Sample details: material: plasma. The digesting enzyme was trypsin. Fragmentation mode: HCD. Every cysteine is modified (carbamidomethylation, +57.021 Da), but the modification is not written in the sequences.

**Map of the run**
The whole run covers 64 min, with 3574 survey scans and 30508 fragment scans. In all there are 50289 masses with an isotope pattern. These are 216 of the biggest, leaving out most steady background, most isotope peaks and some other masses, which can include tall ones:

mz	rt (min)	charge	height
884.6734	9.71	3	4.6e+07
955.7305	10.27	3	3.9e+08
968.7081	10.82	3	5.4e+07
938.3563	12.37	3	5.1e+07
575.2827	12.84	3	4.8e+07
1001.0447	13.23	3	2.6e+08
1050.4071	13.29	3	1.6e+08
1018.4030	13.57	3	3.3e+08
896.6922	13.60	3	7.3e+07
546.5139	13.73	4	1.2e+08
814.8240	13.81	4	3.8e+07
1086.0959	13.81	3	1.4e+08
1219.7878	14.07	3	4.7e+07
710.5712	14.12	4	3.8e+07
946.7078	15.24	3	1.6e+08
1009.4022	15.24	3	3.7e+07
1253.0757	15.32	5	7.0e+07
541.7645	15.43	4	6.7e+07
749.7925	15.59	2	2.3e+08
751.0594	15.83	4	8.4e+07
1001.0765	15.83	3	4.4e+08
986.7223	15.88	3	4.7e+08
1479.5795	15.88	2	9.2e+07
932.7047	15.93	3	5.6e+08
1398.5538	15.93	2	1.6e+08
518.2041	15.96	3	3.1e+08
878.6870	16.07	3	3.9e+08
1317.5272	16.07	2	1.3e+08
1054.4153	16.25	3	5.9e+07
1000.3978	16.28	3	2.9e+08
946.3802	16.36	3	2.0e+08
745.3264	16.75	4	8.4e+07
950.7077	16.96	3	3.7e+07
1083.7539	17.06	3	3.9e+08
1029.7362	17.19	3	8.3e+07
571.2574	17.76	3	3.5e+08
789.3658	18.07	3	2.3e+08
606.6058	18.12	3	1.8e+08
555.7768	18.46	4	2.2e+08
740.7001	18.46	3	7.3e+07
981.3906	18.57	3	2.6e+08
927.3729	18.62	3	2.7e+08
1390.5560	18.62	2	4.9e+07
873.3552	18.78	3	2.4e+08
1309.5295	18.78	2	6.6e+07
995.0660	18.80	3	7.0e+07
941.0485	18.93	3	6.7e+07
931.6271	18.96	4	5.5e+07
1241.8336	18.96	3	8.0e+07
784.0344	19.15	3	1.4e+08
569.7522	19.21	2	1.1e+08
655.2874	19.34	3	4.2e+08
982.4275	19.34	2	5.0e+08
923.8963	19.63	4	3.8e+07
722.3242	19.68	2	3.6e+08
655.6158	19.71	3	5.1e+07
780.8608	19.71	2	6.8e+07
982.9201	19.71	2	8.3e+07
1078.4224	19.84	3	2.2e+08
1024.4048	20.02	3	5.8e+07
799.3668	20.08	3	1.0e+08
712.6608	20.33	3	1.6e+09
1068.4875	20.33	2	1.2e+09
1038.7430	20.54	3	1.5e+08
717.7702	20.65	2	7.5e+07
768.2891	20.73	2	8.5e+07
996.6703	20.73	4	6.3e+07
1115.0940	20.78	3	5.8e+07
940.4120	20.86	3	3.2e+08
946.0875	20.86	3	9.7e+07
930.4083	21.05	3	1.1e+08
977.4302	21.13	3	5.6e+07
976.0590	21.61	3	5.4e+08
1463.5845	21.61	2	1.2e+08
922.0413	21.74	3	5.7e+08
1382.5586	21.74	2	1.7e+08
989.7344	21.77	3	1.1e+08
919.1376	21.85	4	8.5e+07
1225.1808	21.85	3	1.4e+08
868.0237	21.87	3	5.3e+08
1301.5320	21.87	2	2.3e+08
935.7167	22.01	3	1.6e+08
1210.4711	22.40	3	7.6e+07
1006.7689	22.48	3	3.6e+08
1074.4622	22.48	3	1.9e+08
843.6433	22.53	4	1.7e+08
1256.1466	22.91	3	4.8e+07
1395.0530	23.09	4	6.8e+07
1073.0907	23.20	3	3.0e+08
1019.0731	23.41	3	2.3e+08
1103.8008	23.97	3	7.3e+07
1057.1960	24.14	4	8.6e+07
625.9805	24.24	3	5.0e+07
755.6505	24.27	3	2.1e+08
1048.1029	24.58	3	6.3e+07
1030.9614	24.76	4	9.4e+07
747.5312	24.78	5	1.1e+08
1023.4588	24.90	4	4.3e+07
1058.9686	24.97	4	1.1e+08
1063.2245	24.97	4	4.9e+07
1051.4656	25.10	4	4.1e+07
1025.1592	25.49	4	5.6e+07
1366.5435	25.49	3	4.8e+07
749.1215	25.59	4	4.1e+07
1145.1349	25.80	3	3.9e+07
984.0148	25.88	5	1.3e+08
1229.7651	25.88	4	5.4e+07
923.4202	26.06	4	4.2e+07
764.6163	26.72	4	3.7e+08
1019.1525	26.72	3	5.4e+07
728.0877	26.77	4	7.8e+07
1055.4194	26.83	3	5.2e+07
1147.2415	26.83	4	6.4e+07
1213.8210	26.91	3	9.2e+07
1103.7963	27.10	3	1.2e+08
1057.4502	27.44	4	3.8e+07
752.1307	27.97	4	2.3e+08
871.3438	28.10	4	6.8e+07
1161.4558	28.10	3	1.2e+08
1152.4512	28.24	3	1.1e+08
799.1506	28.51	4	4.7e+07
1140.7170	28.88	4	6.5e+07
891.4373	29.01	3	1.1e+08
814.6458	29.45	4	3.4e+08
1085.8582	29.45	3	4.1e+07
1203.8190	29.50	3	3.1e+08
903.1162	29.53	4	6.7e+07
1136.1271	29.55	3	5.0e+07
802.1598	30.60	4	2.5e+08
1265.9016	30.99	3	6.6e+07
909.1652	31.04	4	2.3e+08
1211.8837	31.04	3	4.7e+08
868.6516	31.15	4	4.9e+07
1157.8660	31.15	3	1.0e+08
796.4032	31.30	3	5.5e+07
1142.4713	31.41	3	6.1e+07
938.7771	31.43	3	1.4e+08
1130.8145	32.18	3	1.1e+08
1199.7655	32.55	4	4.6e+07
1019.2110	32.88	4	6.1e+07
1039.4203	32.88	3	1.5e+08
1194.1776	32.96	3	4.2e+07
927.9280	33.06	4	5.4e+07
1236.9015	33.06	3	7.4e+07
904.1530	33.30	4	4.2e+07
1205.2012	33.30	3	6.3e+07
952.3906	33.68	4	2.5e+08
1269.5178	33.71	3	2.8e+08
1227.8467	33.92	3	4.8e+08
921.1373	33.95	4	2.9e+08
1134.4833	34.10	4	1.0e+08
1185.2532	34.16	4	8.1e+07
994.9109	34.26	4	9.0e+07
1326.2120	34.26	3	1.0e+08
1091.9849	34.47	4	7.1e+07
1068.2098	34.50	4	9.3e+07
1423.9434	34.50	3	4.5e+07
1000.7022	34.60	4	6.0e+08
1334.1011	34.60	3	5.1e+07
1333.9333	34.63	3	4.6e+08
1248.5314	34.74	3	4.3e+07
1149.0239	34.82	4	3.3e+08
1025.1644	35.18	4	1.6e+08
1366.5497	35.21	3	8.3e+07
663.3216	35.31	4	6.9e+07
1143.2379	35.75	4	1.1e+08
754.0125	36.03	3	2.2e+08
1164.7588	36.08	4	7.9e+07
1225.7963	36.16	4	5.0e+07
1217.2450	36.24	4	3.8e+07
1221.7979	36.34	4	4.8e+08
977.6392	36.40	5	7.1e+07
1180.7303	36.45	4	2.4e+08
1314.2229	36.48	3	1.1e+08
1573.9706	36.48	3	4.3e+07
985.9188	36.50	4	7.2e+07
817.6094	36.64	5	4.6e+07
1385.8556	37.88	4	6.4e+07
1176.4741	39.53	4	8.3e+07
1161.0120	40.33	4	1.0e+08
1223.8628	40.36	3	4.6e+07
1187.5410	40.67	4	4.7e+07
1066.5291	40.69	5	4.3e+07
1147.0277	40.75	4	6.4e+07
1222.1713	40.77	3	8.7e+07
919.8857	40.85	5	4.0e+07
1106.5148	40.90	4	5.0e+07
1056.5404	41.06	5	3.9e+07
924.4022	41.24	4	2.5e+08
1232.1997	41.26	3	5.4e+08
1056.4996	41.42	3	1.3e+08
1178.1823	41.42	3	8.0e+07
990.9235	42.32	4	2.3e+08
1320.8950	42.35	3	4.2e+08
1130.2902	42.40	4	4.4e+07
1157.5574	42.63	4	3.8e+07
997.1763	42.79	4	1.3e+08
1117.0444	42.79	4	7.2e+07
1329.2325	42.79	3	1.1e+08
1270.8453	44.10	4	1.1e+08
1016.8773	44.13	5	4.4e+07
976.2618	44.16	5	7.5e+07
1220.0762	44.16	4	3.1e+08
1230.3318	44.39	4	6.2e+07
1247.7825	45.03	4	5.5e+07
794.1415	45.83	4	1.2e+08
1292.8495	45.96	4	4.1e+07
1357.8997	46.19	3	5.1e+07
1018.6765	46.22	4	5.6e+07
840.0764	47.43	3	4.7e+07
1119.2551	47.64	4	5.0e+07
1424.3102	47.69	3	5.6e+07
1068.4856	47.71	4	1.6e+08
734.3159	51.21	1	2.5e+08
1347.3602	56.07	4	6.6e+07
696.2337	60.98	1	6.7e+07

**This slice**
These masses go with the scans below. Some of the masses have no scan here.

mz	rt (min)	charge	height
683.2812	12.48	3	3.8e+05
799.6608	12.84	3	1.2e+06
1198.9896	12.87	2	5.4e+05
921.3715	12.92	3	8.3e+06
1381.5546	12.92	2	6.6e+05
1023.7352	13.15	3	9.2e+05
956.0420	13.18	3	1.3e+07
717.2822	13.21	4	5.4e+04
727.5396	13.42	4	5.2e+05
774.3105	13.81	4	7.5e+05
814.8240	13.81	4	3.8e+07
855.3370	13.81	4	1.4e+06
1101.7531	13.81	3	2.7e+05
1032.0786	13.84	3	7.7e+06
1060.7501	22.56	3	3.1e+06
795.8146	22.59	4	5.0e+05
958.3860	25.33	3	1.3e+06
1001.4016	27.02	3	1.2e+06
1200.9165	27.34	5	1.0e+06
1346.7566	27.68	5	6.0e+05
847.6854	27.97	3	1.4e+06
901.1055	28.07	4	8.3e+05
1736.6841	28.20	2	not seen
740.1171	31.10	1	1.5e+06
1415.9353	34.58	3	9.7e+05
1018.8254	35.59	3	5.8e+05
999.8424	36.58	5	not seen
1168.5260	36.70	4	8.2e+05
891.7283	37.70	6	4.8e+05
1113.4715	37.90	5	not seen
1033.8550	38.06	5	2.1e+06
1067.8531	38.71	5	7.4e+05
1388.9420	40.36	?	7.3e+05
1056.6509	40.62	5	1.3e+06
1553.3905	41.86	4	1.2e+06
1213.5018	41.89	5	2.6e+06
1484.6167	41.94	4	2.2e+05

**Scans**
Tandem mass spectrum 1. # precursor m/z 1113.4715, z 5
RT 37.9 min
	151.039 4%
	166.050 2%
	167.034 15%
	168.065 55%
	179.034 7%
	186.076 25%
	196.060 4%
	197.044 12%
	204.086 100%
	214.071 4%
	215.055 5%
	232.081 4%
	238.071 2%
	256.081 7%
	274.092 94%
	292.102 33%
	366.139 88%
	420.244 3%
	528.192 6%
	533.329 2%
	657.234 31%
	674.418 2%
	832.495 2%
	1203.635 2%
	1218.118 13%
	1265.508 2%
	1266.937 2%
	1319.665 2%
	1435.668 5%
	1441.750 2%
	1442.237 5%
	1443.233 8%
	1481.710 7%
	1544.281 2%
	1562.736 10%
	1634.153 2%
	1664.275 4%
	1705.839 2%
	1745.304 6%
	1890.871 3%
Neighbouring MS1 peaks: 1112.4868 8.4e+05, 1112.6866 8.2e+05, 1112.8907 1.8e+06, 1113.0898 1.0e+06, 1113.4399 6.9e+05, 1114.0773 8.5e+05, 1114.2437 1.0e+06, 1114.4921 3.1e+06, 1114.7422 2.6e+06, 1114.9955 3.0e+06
Annotated peaks: none made
Suggested sequence: unidentified

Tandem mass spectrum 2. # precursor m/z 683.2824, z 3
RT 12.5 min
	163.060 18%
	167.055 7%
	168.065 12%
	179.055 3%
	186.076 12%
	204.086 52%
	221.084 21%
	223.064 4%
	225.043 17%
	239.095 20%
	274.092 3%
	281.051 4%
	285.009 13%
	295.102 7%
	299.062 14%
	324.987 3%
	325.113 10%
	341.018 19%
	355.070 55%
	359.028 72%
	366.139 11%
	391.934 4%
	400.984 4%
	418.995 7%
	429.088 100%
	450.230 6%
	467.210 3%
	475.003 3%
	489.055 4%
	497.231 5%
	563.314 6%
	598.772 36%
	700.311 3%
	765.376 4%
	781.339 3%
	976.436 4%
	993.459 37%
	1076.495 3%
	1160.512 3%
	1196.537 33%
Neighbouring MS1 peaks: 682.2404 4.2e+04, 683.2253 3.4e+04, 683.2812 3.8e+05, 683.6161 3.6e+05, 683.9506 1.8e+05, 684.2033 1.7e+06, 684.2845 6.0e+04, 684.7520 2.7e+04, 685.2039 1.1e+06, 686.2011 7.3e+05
Annotated peaks: 450.230 [y4]; 563.314 [y5 +I]; 765.376 [y7 +SD]; 168.065 [ox HexNAc-2H2O]; 186.076 [ox HexNAc-H2O]; 204.086 [ox HexNAc]; 366.139 [ox HexHexNAc]; 467.210 [Y2+++]; 497.231 [Y0++]; 598.772 [Y1++]; 700.311 [Y2++]; 781.339 [Y3++]; 993.459 [Y0]; 1196.537 [Y1]
Suggested sequence: N[+1054.3700]NSDISSTR
Conf.: 0.90

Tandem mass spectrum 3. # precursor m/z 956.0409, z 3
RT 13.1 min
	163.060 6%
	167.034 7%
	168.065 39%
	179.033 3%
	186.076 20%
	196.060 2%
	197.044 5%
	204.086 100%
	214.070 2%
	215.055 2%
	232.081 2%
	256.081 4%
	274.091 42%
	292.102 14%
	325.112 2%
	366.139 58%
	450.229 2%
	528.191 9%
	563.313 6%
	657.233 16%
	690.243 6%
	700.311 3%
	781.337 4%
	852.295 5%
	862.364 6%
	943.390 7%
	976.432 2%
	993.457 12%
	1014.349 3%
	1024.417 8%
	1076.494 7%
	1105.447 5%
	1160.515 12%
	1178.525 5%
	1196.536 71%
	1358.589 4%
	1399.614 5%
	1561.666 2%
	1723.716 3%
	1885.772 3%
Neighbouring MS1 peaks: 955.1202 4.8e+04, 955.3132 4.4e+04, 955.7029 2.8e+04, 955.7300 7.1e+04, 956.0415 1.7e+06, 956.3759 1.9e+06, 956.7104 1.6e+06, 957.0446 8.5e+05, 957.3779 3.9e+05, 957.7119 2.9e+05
Annotated peaks: 450.229 [y4]; 563.313 [y5 +I]; 168.065 [ox HexNAc-2H2O]; 186.076 [ox HexNAc-H2O]; 204.086 [ox HexNAc]; 274.091 [ox NeuAc-H2O]; 292.102 [ox NeuAc]; 366.139 [ox HexHexNAc]; 528.191 [ox Hex2HexNAc]; 657.233 [ox HexHexNAcNeuAc]; 700.311 [Y2++]; 781.337 [Y3++]; 862.364 [Y4++]; 943.390 [Y5++]; 993.457 [Y0]; 1196.536 [Y1]; 1399.614 [Y2]; 1561.666 [Y3]; 1723.716 [Y4]; 1885.772 [Y5]
Suggested sequence: N[+1872.6505]NSDISSTR
Conf.: 0.90

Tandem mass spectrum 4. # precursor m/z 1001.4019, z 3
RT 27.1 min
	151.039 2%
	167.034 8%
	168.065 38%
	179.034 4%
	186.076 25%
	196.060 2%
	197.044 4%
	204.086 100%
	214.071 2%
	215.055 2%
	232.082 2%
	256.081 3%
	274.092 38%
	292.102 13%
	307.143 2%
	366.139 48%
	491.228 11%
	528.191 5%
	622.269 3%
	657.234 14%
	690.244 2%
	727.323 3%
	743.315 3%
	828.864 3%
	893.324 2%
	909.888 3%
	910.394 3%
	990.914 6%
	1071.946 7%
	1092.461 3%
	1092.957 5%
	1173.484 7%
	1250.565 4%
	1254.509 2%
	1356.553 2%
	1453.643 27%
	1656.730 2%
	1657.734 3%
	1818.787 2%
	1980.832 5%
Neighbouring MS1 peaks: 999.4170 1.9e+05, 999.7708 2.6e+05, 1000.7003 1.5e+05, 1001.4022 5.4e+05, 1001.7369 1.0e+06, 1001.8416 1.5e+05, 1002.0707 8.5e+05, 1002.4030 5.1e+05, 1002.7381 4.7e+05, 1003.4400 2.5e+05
Annotated peaks: 307.143 [y2 +CK]; 491.228 [y4 +PS]; 622.269 [y5 +M]; 743.315 [b7-NH3]; 168.065 [ox HexNAc-2H2O]; 186.076 [ox HexNAc-H2O]; 204.086 [ox HexNAc]; 274.092 [ox NeuAc-H2O]; 292.102 [ox NeuAc]; 366.139 [ox HexHexNAc]; 528.191 [ox Hex2HexNAc]; 657.234 [ox HexHexNAcNeuAc]; 727.323 [Y1++]; 828.864 [Y2++]; 909.888 [Y3++]; 990.914 [Y4++]; 1071.946 [Y5++]; 1250.565 [Y0]; 1453.643 [Y1]; 1656.730 [Y2]; 1818.787 [Y3]; 1980.832 [Y4]; 910.394 [Y3++ iso1]; 1657.734 [Y2 iso1]
Suggested sequence: LGN[+1751.6242]WSAMPSCK
Conf.: 0.90

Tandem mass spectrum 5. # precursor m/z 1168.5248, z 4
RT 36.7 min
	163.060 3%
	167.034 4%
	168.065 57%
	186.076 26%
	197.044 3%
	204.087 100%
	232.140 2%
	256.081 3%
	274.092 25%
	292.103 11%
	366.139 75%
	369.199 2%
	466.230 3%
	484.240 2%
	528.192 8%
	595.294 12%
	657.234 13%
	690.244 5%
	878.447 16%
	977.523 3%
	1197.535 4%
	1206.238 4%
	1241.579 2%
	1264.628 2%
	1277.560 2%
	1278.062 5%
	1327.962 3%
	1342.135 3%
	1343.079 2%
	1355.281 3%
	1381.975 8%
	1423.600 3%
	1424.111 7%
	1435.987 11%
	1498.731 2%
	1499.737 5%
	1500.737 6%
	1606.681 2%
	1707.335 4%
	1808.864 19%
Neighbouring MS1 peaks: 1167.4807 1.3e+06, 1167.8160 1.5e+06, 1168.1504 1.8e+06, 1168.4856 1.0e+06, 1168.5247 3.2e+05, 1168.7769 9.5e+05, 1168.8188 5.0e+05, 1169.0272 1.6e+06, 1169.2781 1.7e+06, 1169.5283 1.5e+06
Annotated peaks: 232.140 [y2 +GR]; 369.199 [y3 +H]; 595.294 [y5 +PE]; 878.447 [y8 +PSV]; 977.523 [y9 +V]; 1264.628 [y12 +GTE]; 1241.579 [y23++]; 168.065 [ox HexNAc-2H2O]; 186.076 [ox HexNAc-H2O]; 204.087 [ox HexNAc]; 366.139 [ox HexHexNAc]; 528.192 [ox Hex2HexNAc]; 1206.238 [Y1+++]; 1327.962 [Y3+++]; 1381.975 [Y4+++]; 1435.987 [Y5+++]; 1808.864 [Y1++]
Suggested sequence: SLGNVNFTVSAEALESQELCGTEVPSVPEHGR carrying about 1257 Da of N-glycan of unsettled composition
Conf.: 0.90

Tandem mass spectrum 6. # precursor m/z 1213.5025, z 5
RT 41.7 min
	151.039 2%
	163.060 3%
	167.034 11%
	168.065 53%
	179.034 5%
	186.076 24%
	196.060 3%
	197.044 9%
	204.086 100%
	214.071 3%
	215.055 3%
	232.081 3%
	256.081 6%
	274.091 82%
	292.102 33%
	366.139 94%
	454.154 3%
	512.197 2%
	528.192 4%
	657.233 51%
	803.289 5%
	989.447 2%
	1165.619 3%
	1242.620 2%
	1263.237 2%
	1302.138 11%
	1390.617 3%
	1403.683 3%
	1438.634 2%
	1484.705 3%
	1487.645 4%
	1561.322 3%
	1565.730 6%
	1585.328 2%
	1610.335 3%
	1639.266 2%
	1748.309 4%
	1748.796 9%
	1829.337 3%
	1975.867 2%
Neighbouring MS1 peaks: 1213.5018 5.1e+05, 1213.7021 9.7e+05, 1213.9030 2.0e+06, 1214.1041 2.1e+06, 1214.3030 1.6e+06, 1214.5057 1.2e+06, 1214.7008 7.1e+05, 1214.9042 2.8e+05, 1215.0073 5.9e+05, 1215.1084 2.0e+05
Annotated peaks: none made
Suggested sequence: not identified

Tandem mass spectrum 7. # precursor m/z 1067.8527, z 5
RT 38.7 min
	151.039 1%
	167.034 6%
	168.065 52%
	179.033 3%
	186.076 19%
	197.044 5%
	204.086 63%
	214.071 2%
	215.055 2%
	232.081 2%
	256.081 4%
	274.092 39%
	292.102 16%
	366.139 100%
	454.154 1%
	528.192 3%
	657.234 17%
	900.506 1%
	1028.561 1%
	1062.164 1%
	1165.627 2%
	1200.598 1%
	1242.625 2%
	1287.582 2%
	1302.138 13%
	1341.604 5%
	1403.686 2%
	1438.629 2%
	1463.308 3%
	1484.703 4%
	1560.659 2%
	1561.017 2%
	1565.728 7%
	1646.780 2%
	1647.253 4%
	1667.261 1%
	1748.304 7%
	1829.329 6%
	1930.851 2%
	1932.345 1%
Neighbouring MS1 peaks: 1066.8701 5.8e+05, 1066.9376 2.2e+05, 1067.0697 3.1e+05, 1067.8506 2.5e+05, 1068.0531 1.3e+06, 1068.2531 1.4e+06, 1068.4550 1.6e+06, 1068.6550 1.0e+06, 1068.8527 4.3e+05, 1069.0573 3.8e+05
Annotated peaks: none made
Suggested sequence: unassigned

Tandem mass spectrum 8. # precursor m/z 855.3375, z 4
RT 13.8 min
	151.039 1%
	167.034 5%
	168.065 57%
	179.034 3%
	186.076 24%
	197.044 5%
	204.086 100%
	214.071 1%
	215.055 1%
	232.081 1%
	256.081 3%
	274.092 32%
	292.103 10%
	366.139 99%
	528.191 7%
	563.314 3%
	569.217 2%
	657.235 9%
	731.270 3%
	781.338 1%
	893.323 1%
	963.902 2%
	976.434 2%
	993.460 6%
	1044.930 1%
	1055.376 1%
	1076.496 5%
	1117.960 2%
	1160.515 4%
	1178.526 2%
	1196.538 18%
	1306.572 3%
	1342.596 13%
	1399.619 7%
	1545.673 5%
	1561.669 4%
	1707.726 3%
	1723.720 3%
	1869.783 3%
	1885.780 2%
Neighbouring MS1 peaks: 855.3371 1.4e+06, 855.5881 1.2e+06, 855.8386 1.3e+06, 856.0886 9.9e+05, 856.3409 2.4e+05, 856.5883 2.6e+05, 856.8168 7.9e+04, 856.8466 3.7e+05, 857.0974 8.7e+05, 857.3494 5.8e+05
Annotated peaks: none made
Suggested sequence: no reliable match

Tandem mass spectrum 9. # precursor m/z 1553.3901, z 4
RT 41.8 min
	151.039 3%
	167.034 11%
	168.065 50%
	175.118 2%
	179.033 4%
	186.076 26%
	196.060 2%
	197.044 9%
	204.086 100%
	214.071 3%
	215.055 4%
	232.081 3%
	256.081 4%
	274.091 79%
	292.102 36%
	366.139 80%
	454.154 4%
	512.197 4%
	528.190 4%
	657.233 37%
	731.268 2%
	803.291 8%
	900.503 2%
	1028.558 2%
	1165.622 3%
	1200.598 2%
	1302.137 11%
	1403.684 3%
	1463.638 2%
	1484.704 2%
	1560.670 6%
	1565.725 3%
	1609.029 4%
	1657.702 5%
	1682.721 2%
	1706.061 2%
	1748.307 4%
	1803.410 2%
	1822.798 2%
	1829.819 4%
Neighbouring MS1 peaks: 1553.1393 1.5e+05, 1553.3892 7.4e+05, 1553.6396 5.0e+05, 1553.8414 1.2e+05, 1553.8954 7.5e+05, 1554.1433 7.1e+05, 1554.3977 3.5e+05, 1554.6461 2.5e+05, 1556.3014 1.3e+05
Annotated peaks: 175.118 [y1 +R]; 900.503 [y7]; 1028.558 [y8 +Q]; 1165.622 [y9 +H]; 168.065 [ox HexNAc-2H2O]; 186.076 [ox HexNAc-H2O]; 204.086 [ox HexNAc]; 274.091 [ox NeuAc-H2O]; 292.102 [ox NeuAc]; 366.139 [ox HexHexNAc]; 512.197 [ox HexHexNAcFuc]; 528.190 [ox Hex2HexNAc]; 657.233 [ox HexHexNAcNeuAc]; 1200.598 [Y0++]; 1302.137 [Y1++]; 1403.684 [Y2++]; 1484.704 [Y3++]; 1565.725 [Y4++]
Suggested sequence: FNLTETSEAEIHQSFQHLLR carrying about 3809 Da of N-glycan of unsettled composition, taking the precursor as the M+1 isotope peak
Conf.: 0.90

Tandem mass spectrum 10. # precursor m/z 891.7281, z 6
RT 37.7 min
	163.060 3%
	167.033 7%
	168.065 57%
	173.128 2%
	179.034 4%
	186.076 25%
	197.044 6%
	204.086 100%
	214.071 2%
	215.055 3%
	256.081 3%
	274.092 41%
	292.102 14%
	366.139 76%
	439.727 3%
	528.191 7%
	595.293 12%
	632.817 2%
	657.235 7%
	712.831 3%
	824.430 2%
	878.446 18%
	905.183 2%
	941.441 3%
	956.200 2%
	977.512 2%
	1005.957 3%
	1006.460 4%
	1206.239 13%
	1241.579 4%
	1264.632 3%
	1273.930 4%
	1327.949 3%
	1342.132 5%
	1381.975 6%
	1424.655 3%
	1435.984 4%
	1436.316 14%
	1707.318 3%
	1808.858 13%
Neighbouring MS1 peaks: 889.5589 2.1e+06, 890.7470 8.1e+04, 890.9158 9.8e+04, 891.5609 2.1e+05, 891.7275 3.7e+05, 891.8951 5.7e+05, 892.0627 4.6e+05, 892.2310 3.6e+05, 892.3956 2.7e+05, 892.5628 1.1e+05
Annotated peaks: 595.293 [y5]; 878.446 [y8 +PSV]; 439.727 [y8++]; 977.512 [y9 +V]; 1264.632 [y12 +GTE]; 632.817 [y12++]; 1424.655 [y13 +C]; 712.831 [y13++]; 941.441 [y17++]; 1005.957 [y18++ +E]; 1241.579 [y23++]; 173.128 [a2]; 168.065 [ox HexNAc-2H2O]; 186.076 [ox HexNAc-H2O]; 204.086 [ox HexNAc]; 366.139 [ox HexHexNAc]; 528.191 [ox Hex2HexNAc]; 1206.239 [Y1+++]; 1273.930 [Y2+++]; 1327.949 [Y3+++]; 1381.975 [Y4+++]; 1435.984 [Y5+++]; 1707.318 [Y0++]; 1808.858 [Y1++]; 1006.460 [y18++ iso1]; 1436.316 [Y5+++ iso1]
Suggested sequence: SLGNVNFTVSAEALESQELCGTEVPSVPEHGR with an N-glycan of about 1931 Da, composition not settled, taking the precursor as the M+1 isotope peak
Conf.: 0.90

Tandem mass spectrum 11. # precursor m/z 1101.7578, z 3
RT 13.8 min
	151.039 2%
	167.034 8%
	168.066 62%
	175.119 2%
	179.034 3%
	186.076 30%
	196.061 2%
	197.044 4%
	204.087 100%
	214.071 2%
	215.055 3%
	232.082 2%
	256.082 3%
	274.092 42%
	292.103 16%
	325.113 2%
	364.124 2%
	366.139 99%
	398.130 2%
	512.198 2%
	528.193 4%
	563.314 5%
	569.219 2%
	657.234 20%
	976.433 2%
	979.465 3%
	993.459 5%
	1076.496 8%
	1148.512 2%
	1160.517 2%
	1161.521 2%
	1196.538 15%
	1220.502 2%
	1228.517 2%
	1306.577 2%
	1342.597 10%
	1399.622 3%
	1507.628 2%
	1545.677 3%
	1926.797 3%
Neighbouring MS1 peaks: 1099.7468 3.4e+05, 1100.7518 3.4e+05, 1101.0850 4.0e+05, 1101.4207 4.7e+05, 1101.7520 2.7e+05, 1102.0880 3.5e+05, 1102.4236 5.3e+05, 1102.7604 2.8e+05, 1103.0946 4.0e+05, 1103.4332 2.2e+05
Annotated peaks: 175.119 [y1 +R]; 563.314 [y5]; 168.066 [ox HexNAc-2H2O]; 186.076 [ox HexNAc-H2O]; 204.087 [ox HexNAc]; 274.092 [ox NeuAc-H2O]; 292.103 [ox NeuAc]; 366.139 [ox HexHexNAc]; 512.198 [ox HexHexNAcFuc]; 528.193 [ox Hex2HexNAc]; 657.234 [ox HexHexNAcNeuAc]; 993.459 [Y0]; 1196.538 [Y1]; 1342.597 [Y1+Fuc]; 1399.622 [Y2]; 1545.677 [Y2+Fuc]
Suggested sequence: N[+2309.8038]NSDISSTR
Conf.: 0.90

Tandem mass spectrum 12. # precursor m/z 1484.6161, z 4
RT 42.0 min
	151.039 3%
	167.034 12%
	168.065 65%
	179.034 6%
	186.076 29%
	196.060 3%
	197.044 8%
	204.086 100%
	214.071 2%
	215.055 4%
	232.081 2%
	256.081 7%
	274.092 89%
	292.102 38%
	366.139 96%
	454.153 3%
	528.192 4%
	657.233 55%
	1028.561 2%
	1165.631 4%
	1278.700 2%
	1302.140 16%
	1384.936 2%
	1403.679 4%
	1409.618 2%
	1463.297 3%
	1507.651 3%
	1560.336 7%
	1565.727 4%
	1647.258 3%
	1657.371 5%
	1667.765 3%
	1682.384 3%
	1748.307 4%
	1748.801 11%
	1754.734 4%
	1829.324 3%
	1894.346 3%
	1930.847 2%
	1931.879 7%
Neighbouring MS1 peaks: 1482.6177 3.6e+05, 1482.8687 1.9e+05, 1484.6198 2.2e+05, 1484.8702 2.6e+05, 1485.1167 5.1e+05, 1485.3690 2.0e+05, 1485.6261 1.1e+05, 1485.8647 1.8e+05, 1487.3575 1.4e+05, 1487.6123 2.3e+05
Annotated peaks: none made
Suggested sequence: no confident match

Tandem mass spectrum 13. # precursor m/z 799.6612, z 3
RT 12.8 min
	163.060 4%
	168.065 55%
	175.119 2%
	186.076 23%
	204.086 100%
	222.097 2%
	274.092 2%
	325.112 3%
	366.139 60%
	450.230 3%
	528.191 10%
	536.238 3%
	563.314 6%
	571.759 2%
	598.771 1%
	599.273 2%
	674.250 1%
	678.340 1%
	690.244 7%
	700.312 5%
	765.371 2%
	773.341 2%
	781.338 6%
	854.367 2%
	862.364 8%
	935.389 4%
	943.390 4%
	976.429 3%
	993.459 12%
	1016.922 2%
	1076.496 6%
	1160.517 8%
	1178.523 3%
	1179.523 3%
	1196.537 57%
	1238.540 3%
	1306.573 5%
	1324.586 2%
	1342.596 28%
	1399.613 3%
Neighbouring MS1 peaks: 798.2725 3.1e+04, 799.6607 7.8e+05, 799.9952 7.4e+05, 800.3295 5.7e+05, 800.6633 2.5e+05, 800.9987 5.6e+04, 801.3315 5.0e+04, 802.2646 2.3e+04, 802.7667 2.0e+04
Annotated peaks: 175.119 [y1 +R]; 450.230 [y4 +SST]; 563.314 [y5 +I]; 678.340 [y6 +D]; 765.371 [y7 +S]; 168.065 [ox HexNAc-2H2O]; 186.076 [ox HexNAc-H2O]; 204.086 [ox HexNAc]; 366.139 [ox HexHexNAc]; 528.191 [ox Hex2HexNAc]; 598.771 [Y1++]; 700.312 [Y2++]; 773.341 [Y2+Fuc++]; 781.338 [Y3++]; 862.364 [Y4++]; 943.390 [Y5++]; 993.459 [Y0]; 1196.537 [Y1]; 1342.596 [Y1+Fuc]; 1399.613 [Y2]; 599.273 [Y1++ iso1]
Suggested sequence: N[+1403.5073]NSDISSTR
Conf.: 0.90

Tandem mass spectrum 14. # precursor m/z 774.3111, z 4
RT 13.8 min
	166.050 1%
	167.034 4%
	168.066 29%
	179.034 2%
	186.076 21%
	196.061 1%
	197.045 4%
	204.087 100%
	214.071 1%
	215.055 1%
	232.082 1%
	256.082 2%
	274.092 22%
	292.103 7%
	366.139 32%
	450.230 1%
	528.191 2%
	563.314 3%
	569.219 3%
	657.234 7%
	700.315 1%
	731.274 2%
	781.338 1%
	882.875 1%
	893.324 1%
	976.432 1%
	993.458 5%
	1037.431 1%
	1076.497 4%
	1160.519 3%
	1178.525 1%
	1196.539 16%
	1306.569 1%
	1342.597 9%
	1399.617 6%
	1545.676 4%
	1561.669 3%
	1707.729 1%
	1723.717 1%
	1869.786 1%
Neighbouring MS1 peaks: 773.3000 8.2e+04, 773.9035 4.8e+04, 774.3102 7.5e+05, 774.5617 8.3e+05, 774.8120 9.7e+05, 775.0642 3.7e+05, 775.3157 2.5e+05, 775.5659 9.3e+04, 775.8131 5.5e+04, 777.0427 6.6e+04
Annotated peaks: 450.230 [y4]; 563.314 [y5 +I]; 168.066 [ox HexNAc-2H2O]; 186.076 [ox HexNAc-H2O]; 204.087 [ox HexNAc]; 274.092 [ox NeuAc-H2O]; 292.103 [ox NeuAc]; 366.139 [ox HexHexNAc]; 528.191 [ox Hex2HexNAc]; 657.234 [ox HexHexNAcNeuAc]; 700.315 [Y2++]; 781.338 [Y3++]; 993.458 [Y0]; 1196.539 [Y1]; 1342.597 [Y1+Fuc]; 1399.617 [Y2]; 1545.676 [Y2+Fuc]; 1561.669 [Y3]; 1723.717 [Y4]
Suggested sequence: N[+2100.7615]NSDISSTR
Conf.: 0.90

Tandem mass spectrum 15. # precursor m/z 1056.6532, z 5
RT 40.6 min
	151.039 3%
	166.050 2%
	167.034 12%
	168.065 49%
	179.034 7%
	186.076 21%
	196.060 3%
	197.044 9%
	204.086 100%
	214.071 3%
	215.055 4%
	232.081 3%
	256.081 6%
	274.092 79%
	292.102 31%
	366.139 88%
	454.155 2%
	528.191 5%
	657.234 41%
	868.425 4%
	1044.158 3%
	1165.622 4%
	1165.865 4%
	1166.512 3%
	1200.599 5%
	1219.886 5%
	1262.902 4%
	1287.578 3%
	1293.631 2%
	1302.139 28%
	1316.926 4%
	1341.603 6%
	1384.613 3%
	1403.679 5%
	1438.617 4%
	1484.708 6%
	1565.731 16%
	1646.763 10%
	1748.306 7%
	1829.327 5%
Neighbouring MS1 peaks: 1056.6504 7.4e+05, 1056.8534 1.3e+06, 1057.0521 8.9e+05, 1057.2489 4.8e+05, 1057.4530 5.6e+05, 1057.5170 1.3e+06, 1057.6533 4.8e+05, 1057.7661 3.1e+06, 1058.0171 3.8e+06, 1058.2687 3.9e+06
Annotated peaks: none made
Suggested sequence: unassigned

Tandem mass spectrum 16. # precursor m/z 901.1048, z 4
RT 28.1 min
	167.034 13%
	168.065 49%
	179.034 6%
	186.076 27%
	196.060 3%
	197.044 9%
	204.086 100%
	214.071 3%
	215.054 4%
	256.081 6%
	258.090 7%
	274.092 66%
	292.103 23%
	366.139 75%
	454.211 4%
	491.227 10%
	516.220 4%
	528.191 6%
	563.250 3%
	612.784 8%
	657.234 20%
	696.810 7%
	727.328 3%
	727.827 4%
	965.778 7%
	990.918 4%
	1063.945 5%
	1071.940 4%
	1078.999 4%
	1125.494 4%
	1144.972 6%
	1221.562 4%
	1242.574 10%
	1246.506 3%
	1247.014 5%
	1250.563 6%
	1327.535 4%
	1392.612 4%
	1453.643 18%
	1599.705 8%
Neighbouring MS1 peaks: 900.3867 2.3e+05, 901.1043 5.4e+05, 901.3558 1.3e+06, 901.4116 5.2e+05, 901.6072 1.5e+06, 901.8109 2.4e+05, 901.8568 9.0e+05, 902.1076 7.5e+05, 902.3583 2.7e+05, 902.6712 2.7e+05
Annotated peaks: none made
Suggested sequence: no confident match

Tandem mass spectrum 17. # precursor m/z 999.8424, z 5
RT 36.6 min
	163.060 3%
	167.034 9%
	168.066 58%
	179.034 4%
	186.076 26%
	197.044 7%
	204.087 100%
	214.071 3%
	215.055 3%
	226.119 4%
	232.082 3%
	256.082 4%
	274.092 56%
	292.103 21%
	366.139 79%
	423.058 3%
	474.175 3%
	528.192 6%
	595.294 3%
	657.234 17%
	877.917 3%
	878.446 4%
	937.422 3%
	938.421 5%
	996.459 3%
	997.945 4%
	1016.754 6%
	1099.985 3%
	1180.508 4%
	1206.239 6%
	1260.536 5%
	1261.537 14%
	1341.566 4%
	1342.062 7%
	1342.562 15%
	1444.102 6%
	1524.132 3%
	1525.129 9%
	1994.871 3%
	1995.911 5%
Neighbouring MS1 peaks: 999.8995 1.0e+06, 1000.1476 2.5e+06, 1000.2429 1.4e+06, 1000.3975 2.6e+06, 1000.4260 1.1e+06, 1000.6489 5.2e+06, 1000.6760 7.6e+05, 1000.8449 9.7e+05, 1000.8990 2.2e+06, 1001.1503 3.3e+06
Annotated peaks: none made
Suggested sequence: no confident match

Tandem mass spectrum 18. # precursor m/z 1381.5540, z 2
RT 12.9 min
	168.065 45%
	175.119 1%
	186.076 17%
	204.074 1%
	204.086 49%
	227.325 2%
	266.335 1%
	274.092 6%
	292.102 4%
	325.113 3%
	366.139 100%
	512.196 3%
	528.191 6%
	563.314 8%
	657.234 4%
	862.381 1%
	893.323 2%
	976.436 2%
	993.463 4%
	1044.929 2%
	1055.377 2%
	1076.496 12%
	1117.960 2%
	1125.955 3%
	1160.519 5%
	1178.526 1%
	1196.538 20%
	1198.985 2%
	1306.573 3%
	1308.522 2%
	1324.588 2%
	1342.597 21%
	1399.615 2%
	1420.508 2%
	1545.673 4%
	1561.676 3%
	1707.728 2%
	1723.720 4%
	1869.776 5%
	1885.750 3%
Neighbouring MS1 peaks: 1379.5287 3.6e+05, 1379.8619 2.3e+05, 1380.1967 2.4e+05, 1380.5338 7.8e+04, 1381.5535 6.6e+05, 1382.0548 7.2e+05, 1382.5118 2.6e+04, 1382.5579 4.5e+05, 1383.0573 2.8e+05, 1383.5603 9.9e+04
Annotated peaks: 175.119 [y1 +R]; 563.314 [y5]; 862.381 [y8-NH3]; 168.065 [ox HexNAc-2H2O]; 186.076 [ox HexNAc-H2O]; 204.086 [ox HexNAc]; 366.139 [ox HexHexNAc]; 512.196 [ox HexHexNAcFuc]; 528.191 [ox Hex2HexNAc]; 993.463 [Y0]; 1196.538 [Y1]; 1342.597 [Y1+Fuc]; 1399.615 [Y2]; 1545.673 [Y2+Fuc]; 1561.676 [Y3]; 1723.720 [Y4]; 1885.750 [Y5]
Suggested sequence: NNSDISSTR plus an N-glycan near 1769 Da; its composition is open
Conf.: 0.90

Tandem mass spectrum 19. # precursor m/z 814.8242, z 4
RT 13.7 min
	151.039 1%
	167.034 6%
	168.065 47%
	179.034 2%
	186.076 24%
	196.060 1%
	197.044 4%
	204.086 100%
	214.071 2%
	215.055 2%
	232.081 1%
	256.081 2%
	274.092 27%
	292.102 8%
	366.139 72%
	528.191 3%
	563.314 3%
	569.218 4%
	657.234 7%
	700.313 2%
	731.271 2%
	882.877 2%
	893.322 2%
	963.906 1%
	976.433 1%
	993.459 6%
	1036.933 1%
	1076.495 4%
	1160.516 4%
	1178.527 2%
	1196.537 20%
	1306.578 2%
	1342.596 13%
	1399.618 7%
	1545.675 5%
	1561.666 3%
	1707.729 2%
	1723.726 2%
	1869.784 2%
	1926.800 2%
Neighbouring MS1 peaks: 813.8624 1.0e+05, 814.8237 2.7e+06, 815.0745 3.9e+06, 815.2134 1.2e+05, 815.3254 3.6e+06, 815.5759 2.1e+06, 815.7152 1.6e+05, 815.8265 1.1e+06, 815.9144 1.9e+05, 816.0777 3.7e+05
Annotated peaks: none made
Suggested sequence: unidentified

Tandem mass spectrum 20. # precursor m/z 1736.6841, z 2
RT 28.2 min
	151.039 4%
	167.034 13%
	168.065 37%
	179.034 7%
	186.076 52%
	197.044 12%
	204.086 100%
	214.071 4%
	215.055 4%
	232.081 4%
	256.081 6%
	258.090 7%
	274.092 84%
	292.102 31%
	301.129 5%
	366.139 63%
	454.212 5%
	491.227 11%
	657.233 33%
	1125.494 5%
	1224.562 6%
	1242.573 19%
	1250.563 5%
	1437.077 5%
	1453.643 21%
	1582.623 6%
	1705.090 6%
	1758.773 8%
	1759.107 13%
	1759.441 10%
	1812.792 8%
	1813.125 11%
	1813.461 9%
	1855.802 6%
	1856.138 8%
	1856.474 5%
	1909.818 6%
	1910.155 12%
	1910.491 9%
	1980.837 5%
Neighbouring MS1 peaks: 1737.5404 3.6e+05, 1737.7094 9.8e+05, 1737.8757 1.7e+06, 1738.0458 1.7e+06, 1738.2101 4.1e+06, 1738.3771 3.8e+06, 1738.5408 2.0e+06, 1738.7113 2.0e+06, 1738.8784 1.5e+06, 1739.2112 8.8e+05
Annotated peaks: none made
Suggested sequence: not identified

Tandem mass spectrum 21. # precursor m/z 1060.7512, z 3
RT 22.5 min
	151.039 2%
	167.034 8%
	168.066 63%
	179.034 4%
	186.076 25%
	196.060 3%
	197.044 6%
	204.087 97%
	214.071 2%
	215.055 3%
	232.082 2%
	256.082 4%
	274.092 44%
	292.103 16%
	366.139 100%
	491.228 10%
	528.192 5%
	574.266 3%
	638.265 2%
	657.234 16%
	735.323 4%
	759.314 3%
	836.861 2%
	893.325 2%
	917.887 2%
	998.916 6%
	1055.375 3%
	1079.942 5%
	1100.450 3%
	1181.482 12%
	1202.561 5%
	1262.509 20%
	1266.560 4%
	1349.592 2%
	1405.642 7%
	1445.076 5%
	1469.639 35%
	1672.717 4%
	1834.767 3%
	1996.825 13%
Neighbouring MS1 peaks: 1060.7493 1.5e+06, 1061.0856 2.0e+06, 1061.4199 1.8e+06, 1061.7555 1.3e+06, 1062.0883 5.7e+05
Annotated peaks: 491.228 [y4]; 638.265 [y5 +M[+15.9949]]; 574.266 [y5-CH4SO]; 759.314 [b7-NH3]; 168.066 [ox HexNAc-2H2O]; 186.076 [ox HexNAc-H2O]; 204.087 [ox HexNAc]; 274.092 [ox NeuAc-H2O]; 292.103 [ox NeuAc]; 366.139 [ox HexHexNAc]; 528.192 [ox Hex2HexNAc]; 657.234 [ox HexHexNAcNeuAc]; 735.323 [Y1++]; 836.861 [Y2++]; 917.887 [Y3++]; 998.916 [Y4++]; 1079.942 [Y5++]; 1266.560 [Y0]; 1469.639 [Y1]; 1672.717 [Y2]; 1834.767 [Y3]; 1996.825 [Y4]
Suggested sequence: LGN[+1913.6770]WSAM[+15.9949]PSCK
Conf.: 0.90

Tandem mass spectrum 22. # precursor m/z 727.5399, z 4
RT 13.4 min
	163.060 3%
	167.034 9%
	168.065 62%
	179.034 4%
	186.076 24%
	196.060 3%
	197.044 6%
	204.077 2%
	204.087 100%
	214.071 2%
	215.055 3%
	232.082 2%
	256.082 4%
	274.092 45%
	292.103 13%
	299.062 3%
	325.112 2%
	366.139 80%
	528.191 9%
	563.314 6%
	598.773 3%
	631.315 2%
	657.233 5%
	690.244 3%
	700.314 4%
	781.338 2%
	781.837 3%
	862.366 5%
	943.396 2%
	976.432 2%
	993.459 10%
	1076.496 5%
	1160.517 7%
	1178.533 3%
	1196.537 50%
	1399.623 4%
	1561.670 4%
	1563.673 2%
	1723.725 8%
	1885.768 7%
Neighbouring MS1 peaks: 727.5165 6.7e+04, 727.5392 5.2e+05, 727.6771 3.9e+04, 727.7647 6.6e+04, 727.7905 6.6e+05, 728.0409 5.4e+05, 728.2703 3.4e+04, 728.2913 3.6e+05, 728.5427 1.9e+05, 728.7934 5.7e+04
Annotated peaks: none made
Suggested sequence: not identified

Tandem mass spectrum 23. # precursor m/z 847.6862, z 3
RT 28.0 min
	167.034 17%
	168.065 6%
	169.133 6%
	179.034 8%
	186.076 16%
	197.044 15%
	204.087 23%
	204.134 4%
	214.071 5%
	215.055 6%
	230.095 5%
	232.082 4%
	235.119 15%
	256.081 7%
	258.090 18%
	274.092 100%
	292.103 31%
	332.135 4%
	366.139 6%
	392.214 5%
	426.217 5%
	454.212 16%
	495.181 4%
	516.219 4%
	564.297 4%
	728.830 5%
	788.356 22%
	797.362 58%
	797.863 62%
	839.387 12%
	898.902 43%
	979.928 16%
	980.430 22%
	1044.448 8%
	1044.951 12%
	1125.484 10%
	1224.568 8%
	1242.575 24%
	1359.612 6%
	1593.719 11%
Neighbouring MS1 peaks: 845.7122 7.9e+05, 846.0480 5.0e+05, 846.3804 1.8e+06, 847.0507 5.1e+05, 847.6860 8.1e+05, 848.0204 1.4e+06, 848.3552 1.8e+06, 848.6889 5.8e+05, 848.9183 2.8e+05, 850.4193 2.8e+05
Annotated peaks: none made
Suggested sequence: no peptide assigned

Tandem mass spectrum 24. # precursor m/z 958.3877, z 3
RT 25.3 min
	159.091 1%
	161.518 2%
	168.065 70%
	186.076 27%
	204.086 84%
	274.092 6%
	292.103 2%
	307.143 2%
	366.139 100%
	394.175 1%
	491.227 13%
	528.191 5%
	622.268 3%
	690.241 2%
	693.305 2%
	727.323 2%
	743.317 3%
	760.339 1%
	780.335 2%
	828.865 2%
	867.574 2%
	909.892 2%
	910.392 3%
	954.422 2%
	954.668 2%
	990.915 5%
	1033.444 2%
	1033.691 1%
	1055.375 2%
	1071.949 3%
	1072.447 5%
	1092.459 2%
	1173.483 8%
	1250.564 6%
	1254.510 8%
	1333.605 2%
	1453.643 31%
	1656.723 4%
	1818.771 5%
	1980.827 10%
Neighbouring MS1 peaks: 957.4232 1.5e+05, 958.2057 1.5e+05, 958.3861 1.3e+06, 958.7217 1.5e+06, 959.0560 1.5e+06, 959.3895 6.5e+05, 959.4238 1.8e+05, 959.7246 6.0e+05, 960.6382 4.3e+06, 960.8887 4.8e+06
Annotated peaks: 307.143 [y2 +CK]; 394.175 [y3 +S]; 491.227 [y4 +P]; 622.268 [y5 +M]; 693.305 [y6 +A]; 780.335 [y7 +S]; 760.339 [b7]; 743.317 [b7-NH3]; 168.065 [ox HexNAc-2H2O]; 186.076 [ox HexNAc-H2O]; 204.086 [ox HexNAc]; 366.139 [ox HexHexNAc]; 528.191 [ox Hex2HexNAc]; 727.323 [Y1++]; 828.865 [Y2++]; 909.892 [Y3++]; 990.915 [Y4++]; 1071.949 [Y5++]; 1250.564 [Y0]; 1453.643 [Y1]; 1656.723 [Y2]; 1818.771 [Y3]; 1980.827 [Y4]; 159.091 [imm W]; 910.392 [Y3++ iso1]; 1072.447 [Y5++ iso1]
Suggested sequence: LGNWSAMPSCK, glycosylated (about 1623 Da of glycan, composition uncertain)
Conf.: 0.90

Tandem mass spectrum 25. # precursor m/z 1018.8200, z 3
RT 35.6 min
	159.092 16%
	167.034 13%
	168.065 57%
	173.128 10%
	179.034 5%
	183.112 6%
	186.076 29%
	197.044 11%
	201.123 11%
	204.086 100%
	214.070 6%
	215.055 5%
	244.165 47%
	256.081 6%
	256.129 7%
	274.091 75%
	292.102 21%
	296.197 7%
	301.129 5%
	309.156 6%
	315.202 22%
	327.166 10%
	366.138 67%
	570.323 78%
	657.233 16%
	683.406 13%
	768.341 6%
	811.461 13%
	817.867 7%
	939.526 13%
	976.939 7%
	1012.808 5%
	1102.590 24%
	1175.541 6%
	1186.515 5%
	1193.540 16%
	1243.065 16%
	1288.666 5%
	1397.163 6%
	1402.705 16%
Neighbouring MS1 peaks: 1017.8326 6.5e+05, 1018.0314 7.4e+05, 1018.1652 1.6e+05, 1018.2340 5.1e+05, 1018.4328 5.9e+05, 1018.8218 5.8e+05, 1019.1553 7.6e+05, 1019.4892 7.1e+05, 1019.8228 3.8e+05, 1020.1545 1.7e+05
Annotated peaks: 244.165 [y2 +PK]; 315.202 [y3 +A]; 570.323 [y6 +PGT]; 683.406 [y7 +L]; 811.461 [y8 +Q]; 939.526 [y9 +Q]; 1102.590 [y10 +Y]; 1288.666 [y11 +W]; 1402.705 [y12 +N]; 201.123 [b2 +VT]; 1193.540 [b12]; 183.112 [b2-H2O]; 296.197 [b3-H2O]; 1175.541 [b12-H2O]; 173.128 [a2]; 1012.808 [precursor-H2O+++]; 256.129 [int PGT]; 327.166 [int PGTA]; 159.092 [imm W]
Suggested sequence: VTISCSGSSSNIGSN[+0.9840]TVNWYQQLPGTAPK
Conf.: 0.80

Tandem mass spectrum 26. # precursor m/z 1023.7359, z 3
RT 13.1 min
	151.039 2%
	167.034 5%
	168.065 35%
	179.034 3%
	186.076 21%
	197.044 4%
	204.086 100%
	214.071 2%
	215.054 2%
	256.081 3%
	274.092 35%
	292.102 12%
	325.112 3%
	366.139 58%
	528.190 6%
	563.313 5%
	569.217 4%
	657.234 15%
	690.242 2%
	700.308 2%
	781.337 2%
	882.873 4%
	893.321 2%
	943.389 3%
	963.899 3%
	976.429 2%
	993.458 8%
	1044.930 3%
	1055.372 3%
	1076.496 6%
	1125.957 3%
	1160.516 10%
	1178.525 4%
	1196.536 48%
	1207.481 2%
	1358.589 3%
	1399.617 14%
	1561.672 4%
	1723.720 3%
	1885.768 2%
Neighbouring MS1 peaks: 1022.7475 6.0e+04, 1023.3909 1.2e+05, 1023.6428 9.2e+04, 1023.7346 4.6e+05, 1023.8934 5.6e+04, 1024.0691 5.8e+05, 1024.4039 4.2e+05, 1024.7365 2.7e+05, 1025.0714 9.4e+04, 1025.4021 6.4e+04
Annotated peaks: none made
Suggested sequence: no confident match

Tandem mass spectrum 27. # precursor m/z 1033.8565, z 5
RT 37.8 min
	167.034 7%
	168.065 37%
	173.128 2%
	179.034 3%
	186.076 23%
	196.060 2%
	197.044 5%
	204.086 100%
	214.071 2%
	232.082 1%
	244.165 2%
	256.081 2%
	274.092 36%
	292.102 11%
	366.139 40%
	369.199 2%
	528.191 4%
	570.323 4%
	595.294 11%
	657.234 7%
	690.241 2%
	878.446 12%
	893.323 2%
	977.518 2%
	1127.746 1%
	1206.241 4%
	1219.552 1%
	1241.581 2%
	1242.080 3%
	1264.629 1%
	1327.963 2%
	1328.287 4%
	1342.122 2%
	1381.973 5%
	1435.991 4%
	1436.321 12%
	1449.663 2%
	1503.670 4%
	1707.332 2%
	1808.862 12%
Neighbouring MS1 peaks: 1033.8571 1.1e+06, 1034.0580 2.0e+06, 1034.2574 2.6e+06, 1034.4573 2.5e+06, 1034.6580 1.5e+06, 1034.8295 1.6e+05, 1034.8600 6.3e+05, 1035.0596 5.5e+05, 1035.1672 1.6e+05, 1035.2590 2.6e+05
Annotated peaks: none made
Suggested sequence: none found

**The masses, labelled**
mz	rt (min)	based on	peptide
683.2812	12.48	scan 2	N[+1054.3700]NSDISSTR
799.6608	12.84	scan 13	N[+1403.5073]NSDISSTR
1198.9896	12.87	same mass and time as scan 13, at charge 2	N[+1403.5073]NSDISSTR
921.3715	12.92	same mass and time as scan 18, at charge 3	NNSDISSTR, glycosylated (about 1769 Da of glycan, composition uncertain)
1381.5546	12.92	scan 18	NNSDISSTR plus an N-glycan near 1769 Da; its composition is open
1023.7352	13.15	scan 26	unlabelled
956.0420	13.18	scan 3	N[+1872.6505]NSDISSTR
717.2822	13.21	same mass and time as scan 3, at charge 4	N[+1872.6505]NSDISSTR
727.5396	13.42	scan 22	unlabelled
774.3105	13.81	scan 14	N[+2100.7615]NSDISSTR
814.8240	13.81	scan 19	unlabelled
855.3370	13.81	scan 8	unlabelled
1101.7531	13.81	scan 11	N[+2309.8038]NSDISSTR
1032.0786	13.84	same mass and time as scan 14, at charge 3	N[+2100.7615]NSDISSTR
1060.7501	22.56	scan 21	LGN[+1913.6770]WSAM[+15.9949]PSCK
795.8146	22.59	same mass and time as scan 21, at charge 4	LGN[+1913.6770]WSAM[+15.9949]PSCK
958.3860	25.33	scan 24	LGNWSAMPSCK, glycosylated (about 1623 Da of glycan, composition uncertain)
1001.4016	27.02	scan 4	LGN[+1751.6242]WSAMPSCK
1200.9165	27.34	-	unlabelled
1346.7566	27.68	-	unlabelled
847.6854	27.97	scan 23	unlabelled
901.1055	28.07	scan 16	unlabelled
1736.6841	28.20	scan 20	unlabelled
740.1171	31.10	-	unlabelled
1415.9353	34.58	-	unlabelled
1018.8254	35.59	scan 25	VTISCSGSSSNIGSN[+0.9840]TVNWYQQLPGTAPK (uncertain)
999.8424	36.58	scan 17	unlabelled
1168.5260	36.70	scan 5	SLGNVNFTVSAEALESQELCGTEVPSVPEHGR, glycosylated (about 1257 Da of glycan, composition uncertain)
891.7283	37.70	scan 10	SLGNVNFTVSAEALESQELCGTEVPSVPEHGR with an N-glycan of about 1931 Da, composition not settled, taking the precursor as the M+1 isotope peak
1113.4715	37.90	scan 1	unlabelled
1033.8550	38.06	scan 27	unlabelled
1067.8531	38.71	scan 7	unlabelled
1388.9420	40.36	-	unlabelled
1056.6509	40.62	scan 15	unlabelled
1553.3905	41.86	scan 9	FNLTETSEAEIHQSFQHLLR with an N-glycan of about 3809 Da, composition not settled, taking the precursor as the M+1 isotope peak
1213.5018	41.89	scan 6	unlabelled
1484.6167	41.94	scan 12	unlabelled